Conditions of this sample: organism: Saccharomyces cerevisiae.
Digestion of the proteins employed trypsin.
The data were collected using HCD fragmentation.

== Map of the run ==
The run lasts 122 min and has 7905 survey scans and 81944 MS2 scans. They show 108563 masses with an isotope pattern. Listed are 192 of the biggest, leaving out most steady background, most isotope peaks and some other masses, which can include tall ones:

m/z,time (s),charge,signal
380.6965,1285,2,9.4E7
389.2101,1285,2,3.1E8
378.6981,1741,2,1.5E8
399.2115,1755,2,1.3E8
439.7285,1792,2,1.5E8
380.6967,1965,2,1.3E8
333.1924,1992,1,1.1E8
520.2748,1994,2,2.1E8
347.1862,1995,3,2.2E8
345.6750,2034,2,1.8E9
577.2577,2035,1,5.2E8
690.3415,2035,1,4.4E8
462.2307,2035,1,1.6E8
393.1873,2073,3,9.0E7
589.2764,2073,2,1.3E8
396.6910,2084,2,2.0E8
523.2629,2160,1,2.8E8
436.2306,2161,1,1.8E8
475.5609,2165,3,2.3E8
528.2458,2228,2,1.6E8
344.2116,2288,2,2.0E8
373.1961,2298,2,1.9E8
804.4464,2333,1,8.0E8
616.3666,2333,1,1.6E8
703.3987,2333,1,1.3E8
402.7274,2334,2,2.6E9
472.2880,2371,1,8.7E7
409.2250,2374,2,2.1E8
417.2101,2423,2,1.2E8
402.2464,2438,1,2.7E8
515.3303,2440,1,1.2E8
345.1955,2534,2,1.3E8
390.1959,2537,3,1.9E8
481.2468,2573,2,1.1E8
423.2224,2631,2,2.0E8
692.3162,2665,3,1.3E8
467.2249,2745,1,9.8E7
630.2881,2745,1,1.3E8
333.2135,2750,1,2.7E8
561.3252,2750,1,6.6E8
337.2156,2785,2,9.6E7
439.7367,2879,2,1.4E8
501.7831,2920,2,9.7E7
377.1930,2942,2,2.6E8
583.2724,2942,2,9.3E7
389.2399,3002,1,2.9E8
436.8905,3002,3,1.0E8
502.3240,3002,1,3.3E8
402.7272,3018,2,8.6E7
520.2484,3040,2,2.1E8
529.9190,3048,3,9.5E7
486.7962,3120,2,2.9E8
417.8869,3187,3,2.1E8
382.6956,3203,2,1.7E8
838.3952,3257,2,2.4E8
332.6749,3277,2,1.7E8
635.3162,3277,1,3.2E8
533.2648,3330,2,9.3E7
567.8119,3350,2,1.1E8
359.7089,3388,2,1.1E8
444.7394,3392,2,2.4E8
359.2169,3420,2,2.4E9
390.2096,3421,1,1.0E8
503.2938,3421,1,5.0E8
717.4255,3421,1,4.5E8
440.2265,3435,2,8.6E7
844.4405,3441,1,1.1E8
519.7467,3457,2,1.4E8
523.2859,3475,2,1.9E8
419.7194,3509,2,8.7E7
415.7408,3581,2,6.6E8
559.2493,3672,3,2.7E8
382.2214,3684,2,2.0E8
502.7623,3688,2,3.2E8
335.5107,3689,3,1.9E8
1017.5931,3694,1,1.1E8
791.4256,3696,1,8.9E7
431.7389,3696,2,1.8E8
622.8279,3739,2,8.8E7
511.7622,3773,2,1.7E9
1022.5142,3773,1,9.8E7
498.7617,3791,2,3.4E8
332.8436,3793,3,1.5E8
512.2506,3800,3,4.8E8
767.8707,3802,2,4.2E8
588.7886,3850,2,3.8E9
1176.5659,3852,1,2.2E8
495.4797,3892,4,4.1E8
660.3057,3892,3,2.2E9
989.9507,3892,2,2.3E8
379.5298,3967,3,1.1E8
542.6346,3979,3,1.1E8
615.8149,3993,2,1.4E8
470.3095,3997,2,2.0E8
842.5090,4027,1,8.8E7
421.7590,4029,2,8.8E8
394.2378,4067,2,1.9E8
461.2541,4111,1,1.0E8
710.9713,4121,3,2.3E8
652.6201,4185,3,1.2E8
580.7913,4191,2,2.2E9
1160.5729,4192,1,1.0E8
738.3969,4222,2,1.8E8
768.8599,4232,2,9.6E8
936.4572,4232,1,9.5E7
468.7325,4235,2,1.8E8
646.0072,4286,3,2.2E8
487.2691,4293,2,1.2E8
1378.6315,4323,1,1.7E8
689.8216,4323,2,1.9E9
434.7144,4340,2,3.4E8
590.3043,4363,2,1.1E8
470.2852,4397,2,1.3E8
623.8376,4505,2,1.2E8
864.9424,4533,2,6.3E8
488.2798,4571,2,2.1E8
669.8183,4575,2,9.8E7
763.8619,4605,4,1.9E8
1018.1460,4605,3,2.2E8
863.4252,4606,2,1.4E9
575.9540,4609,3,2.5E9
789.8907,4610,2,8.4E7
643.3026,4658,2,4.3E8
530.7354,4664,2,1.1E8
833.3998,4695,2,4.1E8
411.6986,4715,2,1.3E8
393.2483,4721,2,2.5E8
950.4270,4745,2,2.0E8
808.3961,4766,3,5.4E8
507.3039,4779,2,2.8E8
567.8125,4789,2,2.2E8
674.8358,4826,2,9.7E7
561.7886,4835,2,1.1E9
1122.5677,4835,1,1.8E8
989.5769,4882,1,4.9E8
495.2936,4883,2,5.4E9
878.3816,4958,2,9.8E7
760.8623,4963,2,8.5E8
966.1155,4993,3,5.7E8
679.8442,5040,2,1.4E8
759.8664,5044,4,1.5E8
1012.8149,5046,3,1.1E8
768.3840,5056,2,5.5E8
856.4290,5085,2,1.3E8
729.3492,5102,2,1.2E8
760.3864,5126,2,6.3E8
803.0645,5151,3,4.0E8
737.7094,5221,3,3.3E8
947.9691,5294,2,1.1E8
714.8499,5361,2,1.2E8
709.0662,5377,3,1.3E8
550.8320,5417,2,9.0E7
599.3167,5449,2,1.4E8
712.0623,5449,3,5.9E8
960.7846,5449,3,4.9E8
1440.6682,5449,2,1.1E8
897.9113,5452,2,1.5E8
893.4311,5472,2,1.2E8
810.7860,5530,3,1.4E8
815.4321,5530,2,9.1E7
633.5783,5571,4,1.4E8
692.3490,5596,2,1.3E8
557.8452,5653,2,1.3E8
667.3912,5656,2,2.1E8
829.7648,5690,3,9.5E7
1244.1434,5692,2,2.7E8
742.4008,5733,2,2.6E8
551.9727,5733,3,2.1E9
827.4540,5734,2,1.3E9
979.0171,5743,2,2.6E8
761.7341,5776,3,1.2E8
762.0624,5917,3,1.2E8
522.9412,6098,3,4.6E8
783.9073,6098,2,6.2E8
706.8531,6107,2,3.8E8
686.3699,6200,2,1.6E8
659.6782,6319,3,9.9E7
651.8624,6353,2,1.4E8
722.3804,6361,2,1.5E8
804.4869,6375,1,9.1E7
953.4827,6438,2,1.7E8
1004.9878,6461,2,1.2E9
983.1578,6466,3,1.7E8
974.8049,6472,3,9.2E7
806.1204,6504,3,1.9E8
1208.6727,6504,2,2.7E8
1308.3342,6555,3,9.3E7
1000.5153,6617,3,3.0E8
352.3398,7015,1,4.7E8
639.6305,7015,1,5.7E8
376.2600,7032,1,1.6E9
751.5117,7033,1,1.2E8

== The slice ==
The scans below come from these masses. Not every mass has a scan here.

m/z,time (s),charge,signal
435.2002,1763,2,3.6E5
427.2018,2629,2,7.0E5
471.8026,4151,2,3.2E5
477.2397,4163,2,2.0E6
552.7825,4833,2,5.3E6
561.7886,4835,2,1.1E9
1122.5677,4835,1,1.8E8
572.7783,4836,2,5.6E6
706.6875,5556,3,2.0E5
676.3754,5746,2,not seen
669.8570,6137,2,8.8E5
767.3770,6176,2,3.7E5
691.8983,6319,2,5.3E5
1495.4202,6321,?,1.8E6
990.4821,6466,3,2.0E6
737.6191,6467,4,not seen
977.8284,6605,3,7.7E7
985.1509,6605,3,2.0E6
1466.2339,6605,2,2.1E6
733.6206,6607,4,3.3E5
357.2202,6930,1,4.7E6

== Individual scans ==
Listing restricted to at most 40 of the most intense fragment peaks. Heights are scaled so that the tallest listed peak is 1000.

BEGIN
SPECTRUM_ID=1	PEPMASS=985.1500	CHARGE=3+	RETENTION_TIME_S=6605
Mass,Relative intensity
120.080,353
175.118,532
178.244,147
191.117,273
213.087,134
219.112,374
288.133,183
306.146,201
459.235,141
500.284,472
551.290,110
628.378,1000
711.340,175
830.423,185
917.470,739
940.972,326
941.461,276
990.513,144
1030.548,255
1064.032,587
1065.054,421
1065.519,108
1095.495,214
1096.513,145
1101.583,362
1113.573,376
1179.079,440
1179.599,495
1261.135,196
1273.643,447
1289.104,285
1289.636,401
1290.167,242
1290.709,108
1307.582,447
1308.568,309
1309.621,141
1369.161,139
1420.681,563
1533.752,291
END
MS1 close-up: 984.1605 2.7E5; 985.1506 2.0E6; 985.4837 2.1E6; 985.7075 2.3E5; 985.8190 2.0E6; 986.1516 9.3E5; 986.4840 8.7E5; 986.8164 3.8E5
What each peak is: 120.080 imm(F), 175.118 y1, 191.117 a2, 219.112 b2, 288.133 b3-18, 306.146 b3, 459.235 y8^2, 500.284 y4, 551.290 y10^2, 628.378 y5, 830.423 y7, 917.470 y8, 940.972 y17^2, 990.513 y18^2, 1030.548 y9, 1064.032 y19^2, 1101.583 y10, 1113.573 y20^2, 1179.079 y21^2, 1273.643 y12, 1307.582 b12, 1420.681 b13, 1533.752 b14
Assignment: FASAGYMVFVPDILFGDAISSDKPIDR, carrying a sodium ion in place of a proton (+21.982 Da) at an undetermined site
Estimated confidence: 90%
Other contenders: -

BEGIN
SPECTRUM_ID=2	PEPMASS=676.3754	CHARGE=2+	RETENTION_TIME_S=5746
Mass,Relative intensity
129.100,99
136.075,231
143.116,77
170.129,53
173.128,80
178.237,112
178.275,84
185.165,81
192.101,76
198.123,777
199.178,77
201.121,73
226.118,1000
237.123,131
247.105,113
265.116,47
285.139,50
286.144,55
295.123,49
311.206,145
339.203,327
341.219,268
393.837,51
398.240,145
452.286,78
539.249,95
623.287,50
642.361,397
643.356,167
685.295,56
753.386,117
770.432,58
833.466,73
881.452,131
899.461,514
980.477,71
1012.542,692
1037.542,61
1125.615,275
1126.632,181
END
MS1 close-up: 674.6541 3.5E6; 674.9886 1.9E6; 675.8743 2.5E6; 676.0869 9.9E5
What each peak is: -
Assignment: unknown

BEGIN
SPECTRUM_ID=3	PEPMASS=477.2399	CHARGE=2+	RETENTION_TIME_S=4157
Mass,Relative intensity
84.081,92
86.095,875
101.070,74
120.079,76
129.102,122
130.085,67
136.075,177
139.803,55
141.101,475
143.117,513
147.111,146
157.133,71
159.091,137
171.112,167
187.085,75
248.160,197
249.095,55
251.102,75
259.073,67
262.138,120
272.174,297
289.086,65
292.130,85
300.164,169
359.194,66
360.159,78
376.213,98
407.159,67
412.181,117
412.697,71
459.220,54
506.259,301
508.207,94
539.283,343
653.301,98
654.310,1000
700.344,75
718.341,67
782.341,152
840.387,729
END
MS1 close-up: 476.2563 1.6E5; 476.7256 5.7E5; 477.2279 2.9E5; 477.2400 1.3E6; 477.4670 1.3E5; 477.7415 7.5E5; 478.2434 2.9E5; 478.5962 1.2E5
What each peak is: 84.081 imm(K-17), 86.095 imm(L/I), 101.070 imm(Q), 129.102 y1-18, 130.085 y1-17, 136.075 imm(Y), 147.111 y1, 159.091 imm(W), 248.160 y2, 272.174 a2, 292.130 internal-YQ, 359.194 y3-17, 376.213 y3, 412.181 y6-17^2, 539.283 y4, 654.310 y5, 840.387 y6
Assignment: IWDYQTK
Estimated confidence: 99%
Other contenders: -

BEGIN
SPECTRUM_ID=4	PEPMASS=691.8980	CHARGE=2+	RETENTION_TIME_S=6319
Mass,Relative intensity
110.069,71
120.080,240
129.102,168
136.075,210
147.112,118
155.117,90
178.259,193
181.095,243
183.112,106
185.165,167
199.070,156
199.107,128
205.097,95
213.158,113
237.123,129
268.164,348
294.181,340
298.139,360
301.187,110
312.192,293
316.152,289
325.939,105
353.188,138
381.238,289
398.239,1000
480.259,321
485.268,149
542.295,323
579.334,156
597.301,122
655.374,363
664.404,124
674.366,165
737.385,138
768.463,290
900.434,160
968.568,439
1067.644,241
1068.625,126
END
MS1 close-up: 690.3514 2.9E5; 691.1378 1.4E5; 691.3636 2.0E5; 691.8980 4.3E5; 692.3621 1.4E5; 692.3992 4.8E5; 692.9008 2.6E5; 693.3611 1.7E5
What each peak is: 129.102 y1-18, 147.112 y1, 199.070 b2-18, 298.139 b3-18, 301.187 y3, 316.152 b3, 398.239 y4, 485.268 y5, 542.295 y6, 655.374 y7, 768.463 y8, 968.568 y10, 1067.644 y11
Assignment: ESVVSLILGSPPGK
Estimated confidence: 99%
Other contenders: -

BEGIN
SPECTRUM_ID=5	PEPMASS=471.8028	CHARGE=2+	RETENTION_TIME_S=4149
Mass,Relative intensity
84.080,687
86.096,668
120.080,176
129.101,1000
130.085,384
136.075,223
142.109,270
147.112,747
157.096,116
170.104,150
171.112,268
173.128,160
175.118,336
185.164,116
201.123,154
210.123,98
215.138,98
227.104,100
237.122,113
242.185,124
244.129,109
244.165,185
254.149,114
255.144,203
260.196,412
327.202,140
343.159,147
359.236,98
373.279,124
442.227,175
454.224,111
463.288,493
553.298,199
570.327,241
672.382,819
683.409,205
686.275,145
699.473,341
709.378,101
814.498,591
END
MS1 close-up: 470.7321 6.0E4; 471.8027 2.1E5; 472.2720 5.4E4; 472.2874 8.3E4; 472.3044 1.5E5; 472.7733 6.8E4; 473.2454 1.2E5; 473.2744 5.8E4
What each peak is: 84.080 imm(K-17), 86.096 imm(L/I), 129.101 y1-18, 130.085 y1-17, 147.112 y1, 227.104 b2-17, 242.185 y2-18, 244.129 b2, 260.196 y2, 327.202 internal-LNV, 343.159 internal-DLN, 373.279 y3, 442.227 internal-DLNV, 454.224 b4-17, 463.288 p-17^2, 553.298 b5-17, 570.327 b5, 683.409 b6, 699.473 y6, 814.498 y7
Assignment: KDLNVLLK
Estimated confidence: 99%
Other contenders: -

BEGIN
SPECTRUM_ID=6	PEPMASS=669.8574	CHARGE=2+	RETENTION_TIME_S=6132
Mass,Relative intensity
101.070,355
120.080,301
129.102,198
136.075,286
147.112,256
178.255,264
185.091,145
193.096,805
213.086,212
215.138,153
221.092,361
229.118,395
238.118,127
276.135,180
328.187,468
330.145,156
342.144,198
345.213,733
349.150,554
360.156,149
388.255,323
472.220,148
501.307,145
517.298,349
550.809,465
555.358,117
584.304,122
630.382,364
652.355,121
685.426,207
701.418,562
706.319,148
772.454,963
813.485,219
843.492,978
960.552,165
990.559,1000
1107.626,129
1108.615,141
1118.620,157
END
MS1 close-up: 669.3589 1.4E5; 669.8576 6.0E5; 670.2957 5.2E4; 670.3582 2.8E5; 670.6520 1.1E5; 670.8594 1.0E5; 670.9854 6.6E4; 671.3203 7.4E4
What each peak is: 101.070 imm(Q), 120.080 imm(F), 129.102 y1-18, 136.075 imm(Y), 147.112 y1, 193.096 a2, 221.092 b2, 276.135 internal-QF, 349.150 b3, 388.255 y4, 517.298 y5, 550.809 y11-18^2, 630.382 y6, 701.418 y7, 772.454 y8, 843.492 y9, 990.559 y10, 1118.620 y11
Assignment: GYQFAAALEGALK
Estimated confidence: 99%
Other contenders: -

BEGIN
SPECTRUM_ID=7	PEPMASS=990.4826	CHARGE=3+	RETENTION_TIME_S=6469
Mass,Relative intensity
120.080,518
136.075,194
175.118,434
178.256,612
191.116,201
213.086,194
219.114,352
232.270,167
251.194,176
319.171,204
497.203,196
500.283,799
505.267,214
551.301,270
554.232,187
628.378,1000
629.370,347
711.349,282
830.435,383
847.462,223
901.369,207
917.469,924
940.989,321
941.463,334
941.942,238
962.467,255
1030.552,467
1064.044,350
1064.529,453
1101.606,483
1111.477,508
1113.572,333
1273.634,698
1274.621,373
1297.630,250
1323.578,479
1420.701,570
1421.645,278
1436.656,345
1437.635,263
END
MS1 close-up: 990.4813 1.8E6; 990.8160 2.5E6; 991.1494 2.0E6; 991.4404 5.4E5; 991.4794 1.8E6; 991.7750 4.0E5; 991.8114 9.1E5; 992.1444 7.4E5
Against scan 1, the neutral mass is about 16.00 Da heavier. Shared peaks include scan 1's y8, y9, y10, y10^2, y12, y17^2, y19^2 and y20^2. Moved by the same mass: scan 1's b12 to 1323.578, b13 to 1436.656.
What each peak is: 120.080 imm(F), 136.075 imm(Y), 175.118 y1, 191.116 a2, 219.114 b2, 500.283 y4, 551.301 y10^2, 628.378 y5, 830.435 y7, 917.469 y8, 940.989 y17^2, 941.463 y26^3, 1030.552 y9, 1064.044 y19^2, 1101.606 y10, 1113.572 y20^2, 1273.634 y12, 1323.578 b12, 1420.701 y13, 1436.656 b13
Assignment: FASAGYM(ox)VFVPDILFGDAISSDKPIDR with a sodium ion in place of a proton (+21.982 Da); the site is not settled
Estimated confidence: 90%
Other contenders: -

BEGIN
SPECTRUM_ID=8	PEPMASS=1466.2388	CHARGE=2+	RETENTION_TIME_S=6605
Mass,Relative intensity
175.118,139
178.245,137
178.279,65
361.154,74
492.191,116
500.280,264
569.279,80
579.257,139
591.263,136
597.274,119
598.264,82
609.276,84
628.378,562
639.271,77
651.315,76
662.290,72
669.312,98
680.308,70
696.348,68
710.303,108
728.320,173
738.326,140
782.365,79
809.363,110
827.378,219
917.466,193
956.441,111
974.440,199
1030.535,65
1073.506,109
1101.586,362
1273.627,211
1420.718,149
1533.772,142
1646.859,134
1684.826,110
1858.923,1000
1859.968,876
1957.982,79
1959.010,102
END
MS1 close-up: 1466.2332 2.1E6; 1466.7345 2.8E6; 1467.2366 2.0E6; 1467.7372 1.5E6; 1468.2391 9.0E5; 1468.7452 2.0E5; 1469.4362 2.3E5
Against scan 1, this peptide measures about 21.97 Da lighter. Recurring here: scan 1's y1, y4, y5, y8, y9, y10 and y12.
What each peak is: 175.118 y1, 500.280 y4, 579.257 b6-18, 597.274 b6, 628.378 y5, 710.303 b7-18, 728.320 b7, 809.363 b8-18, 827.378 b8, 917.466 y8, 956.441 b9-18, 974.440 b9, 1030.535 y9, 1073.506 b10, 1101.586 y10, 1273.627 y12, 1420.718 y13, 1533.772 y14, 1646.859 y15, 1858.923 y17
Assignment: FASAGYMVFVPDILFGDAISSDKPIDR
Estimated confidence: 99%
Other contenders: -

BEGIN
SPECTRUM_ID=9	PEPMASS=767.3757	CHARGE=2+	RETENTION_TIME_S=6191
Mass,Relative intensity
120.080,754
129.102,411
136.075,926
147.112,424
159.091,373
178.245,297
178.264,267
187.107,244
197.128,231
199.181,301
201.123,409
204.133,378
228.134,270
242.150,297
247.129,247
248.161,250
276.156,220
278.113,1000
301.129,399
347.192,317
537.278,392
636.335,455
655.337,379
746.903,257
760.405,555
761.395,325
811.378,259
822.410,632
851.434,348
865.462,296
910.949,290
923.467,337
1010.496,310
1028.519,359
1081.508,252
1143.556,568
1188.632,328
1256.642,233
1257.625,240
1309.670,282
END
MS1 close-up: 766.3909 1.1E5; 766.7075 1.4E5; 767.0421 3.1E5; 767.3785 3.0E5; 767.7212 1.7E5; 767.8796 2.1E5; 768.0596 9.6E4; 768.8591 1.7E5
What each peak is: 129.102 y1-18, 136.075 imm(Y), 147.112 y1, 276.156 y2, 278.113 b2, 347.192 y3, 865.462 y7, 1028.519 y8, 1143.556 y9, 1256.642 y10
Assignment: YNLDYYLEIAEK
Estimated confidence: 99%
Other contenders: -

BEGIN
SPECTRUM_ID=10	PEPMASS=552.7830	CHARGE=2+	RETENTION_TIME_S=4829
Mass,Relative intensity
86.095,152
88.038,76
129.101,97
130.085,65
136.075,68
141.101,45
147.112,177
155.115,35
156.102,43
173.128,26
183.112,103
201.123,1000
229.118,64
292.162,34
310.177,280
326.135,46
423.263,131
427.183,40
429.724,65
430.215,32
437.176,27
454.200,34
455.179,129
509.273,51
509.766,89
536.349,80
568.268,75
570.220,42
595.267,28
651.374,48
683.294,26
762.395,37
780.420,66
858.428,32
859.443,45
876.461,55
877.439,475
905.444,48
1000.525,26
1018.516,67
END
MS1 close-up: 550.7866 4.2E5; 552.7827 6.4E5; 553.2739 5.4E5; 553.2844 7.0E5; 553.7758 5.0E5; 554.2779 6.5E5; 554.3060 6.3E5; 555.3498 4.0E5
What each peak is: 86.095 imm(L/I), 88.038 a1, 129.101 y1-18, 130.085 y1-17, 136.075 imm(Y), 147.112 y1, 201.123 a2, 229.118 b2, 310.177 y2, 326.135 b3-17, 423.263 y3, 429.724 y7-18^2, 430.215 y7-17^2, 454.200 b4, 536.349 y4, 651.374 y5, 762.395 y6, 858.428 y7-18, 876.461 y7
Assignment: DINE(-h2o)DILYK
Estimated confidence: 75%
Other contenders: -

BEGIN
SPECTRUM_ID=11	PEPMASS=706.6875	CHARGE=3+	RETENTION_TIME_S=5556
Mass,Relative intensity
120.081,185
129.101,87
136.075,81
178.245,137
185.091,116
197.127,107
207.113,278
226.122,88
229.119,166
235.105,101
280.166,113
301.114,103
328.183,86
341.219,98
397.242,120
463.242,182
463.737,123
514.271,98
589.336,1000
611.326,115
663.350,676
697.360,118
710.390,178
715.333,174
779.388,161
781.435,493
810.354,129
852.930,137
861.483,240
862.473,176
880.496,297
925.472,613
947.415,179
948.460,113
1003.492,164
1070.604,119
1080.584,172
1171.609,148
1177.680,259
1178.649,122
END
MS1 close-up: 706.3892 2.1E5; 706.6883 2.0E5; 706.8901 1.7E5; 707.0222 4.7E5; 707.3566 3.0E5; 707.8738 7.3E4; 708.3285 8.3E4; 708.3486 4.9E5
What each peak is: 120.081 imm(F), 129.101 y1-18, 229.119 b2, 301.114 internal-N(deam)GQ, 463.242 y7^2, 715.333 y5, 779.388 y13^2, 852.930 y14^2, 925.472 y7, 1171.609 y9
Assignment: IN(deam)GQFGTVEFVPIHFM(ox)HK
Estimated confidence: 75%
Other contenders: -

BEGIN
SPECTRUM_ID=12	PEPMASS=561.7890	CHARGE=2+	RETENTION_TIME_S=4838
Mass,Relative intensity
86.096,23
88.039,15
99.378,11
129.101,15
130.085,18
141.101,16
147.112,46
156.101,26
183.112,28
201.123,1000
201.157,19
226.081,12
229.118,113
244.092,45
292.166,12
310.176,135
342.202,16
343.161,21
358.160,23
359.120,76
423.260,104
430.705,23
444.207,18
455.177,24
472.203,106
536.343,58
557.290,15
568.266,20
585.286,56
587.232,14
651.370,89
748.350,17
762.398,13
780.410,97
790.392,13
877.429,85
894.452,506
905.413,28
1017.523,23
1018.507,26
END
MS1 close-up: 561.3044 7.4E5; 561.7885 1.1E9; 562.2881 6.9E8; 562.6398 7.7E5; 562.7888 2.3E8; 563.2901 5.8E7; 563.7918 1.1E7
What each peak is: 86.096 imm(L/I), 88.039 a1, 129.101 y1-18, 130.085 y1-17, 147.112 y1, 201.123 a2, 226.081 internal-NE-18, 229.118 b2, 244.092 internal-NE, 292.166 y2-18, 310.176 y2, 342.202 internal-DIL, 343.161 b3, 358.160 internal-EDI, 359.120 internal-NED, 423.260 y3, 444.207 a4, 455.177 b4-17, 472.203 b4, 536.343 y4, 587.232 b5, 651.370 y5, 762.398 y6-18, 780.410 y6, 877.429 y7-17, 894.452 y7
Assignment: DINEDILYK
Estimated confidence: 99%
Other contenders: -

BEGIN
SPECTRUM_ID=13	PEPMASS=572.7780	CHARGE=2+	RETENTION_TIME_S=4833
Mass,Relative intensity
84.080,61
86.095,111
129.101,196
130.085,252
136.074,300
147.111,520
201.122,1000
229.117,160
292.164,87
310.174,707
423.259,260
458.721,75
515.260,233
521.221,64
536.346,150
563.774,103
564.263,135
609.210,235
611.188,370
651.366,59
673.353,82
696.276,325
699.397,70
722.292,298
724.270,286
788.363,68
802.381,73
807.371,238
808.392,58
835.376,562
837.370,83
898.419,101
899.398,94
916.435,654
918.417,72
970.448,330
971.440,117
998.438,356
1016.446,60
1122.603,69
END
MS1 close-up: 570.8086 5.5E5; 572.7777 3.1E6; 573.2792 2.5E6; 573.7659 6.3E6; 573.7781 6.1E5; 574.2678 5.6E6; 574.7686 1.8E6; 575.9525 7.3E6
Against scan 12, the neutral mass is about 21.98 Da heavier. Recurring here: that scan's b2, y1, y2, y3 and y4. Shifted by that mass: that scan's b5 to 609.210, y5 to 673.353, y7 to 916.435.
What each peak is: 84.080 imm(K-17), 86.095 imm(L/I), 129.101 y1-18, 130.085 y1-17, 136.074 imm(Y), 147.111 y1, 201.122 a2, 229.117 b2, 292.164 y2-18, 310.174 y2, 423.259 y3, 458.721 y7^2, 515.260 y8^2, 536.346 y4, 563.774 p-18^2, 564.263 p-17^2, 609.210 b5, 673.353 y5, 722.292 b6, 835.376 b7, 898.419 y7-18, 899.398 y7-17, 916.435 y7, 970.448 a8, 998.438 b8
Assignment: DINEDILYK plus a sodium ion in place of a proton (+21.982 Da), site not determined
Estimated confidence: 90%
Other contenders: -

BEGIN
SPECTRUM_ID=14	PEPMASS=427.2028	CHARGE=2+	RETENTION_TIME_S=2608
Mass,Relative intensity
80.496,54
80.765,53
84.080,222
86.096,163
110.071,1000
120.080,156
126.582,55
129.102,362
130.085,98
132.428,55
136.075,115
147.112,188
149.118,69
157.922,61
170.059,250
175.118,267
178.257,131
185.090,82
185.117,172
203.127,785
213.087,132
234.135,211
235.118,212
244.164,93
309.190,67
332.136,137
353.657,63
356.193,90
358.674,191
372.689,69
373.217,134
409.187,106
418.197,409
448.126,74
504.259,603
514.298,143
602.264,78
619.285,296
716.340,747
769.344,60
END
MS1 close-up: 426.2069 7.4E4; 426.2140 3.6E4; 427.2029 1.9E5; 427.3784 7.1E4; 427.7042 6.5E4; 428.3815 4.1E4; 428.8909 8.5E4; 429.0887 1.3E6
What each peak is: 110.071 imm(H), 175.118 y1, 185.090 internal-PD-28, 213.087 internal-PD, 235.118 b2, 332.136 b3-18, 356.193 y3-17, 358.674 y6^2, 373.217 y3, 418.197 p-18^2, 504.259 y4, 602.264 y5-17, 619.285 y5, 716.340 y6
Assignment: HPDMPTR
Estimated confidence: 99%
Other contenders: -

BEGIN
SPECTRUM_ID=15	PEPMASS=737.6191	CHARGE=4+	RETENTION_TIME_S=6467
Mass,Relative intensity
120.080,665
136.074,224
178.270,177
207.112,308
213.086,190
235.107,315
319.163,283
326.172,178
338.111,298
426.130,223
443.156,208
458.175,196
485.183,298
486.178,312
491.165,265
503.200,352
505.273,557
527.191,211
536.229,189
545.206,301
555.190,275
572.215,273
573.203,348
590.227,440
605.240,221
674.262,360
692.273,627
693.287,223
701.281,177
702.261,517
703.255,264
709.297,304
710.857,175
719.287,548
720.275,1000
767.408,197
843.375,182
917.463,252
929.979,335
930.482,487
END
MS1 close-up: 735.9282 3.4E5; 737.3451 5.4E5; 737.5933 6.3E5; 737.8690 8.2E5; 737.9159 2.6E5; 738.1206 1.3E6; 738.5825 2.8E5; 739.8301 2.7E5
What each peak is: 120.080 imm(F), 136.074 imm(Y), 710.857 y13^2, 767.408 y14^2, 843.375 b8, 917.463 y8, 929.979 y17^2, 930.482 y17^2 13C
Assignment: FASAGYM(ox)VFVPDILFGDAISSDKPIDR
Estimated confidence: 60%
Other contenders: -

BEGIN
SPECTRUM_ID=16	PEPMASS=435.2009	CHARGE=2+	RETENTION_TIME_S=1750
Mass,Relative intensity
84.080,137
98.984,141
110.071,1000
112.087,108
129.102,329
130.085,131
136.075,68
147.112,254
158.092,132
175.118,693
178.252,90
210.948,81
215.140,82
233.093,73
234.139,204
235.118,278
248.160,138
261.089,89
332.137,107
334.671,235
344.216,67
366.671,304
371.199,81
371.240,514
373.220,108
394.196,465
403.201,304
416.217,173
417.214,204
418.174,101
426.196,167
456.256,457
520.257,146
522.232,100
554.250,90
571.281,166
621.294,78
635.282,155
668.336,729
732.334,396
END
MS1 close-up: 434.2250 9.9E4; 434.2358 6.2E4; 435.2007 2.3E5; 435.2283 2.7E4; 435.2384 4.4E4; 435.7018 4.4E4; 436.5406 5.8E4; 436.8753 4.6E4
Against scan 14, the neutral mass is about 16.00 Da heavier. The peaks in common include scan 14's b2, y1 and y3. Moved by the same mass, divided by the ion's charge: scan 14's y4 to 520.257, y5 to 635.282, y6 to 732.334, y6^2 to 366.671.
What each peak is: 110.071 imm(H), 112.087 imm(R-17), 158.092 y1-17, 175.118 y1, 235.118 b2, 332.137 b3-18, 334.671 y6-64^2, 366.671 y6^2, 373.220 y3, 403.201 p-64^2, 426.196 p-18^2, 456.256 y4-64, 520.257 y4, 571.281 y5-64, 635.282 y5, 668.336 y6-64, 732.334 y6
Assignment: HPDM(ox)PTR
Estimated confidence: 99%
Other contenders: -

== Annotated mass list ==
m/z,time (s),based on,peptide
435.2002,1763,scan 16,HPDM(ox)PTR
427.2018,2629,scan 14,HPDMPTR
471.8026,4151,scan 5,KDLNVLLK
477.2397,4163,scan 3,IWDYQTK
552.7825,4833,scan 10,DINE(-h2o)DILYK (uncertain)
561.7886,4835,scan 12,DINEDILYK
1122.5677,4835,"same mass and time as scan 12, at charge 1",DINEDILYK
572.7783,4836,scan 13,"DINEDILYK and a sodium ion in place of a proton (+21.982 Da), position not fixed by the fragments"
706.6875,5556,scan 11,IN(deam)GQFGTVEFVPIHFM(ox)HK (uncertain)
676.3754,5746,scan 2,unassigned
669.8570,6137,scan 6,GYQFAAALEGALK
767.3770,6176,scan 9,YNLDYYLEIAEK
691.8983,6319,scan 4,ESVVSLILGSPPGK
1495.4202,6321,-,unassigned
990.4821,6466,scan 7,FASAGYM(ox)VFVPDILFGDAISSDKPIDR with a sodium ion in place of a proton (+21.982 Da) (unlocalised)
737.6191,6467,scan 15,FASAGYM(ox)VFVPDILFGDAISSDKPIDR (uncertain)
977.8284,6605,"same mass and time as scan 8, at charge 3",FASAGYMVFVPDILFGDAISSDKPIDR
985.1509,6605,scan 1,FASAGYMVFVPDILFGDAISSDKPIDR with a sodium ion in place of a proton (+21.982 Da) (unlocalised)
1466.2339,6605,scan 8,FASAGYMVFVPDILFGDAISSDKPIDR
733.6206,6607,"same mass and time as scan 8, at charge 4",FASAGYMVFVPDILFGDAISSDKPIDR
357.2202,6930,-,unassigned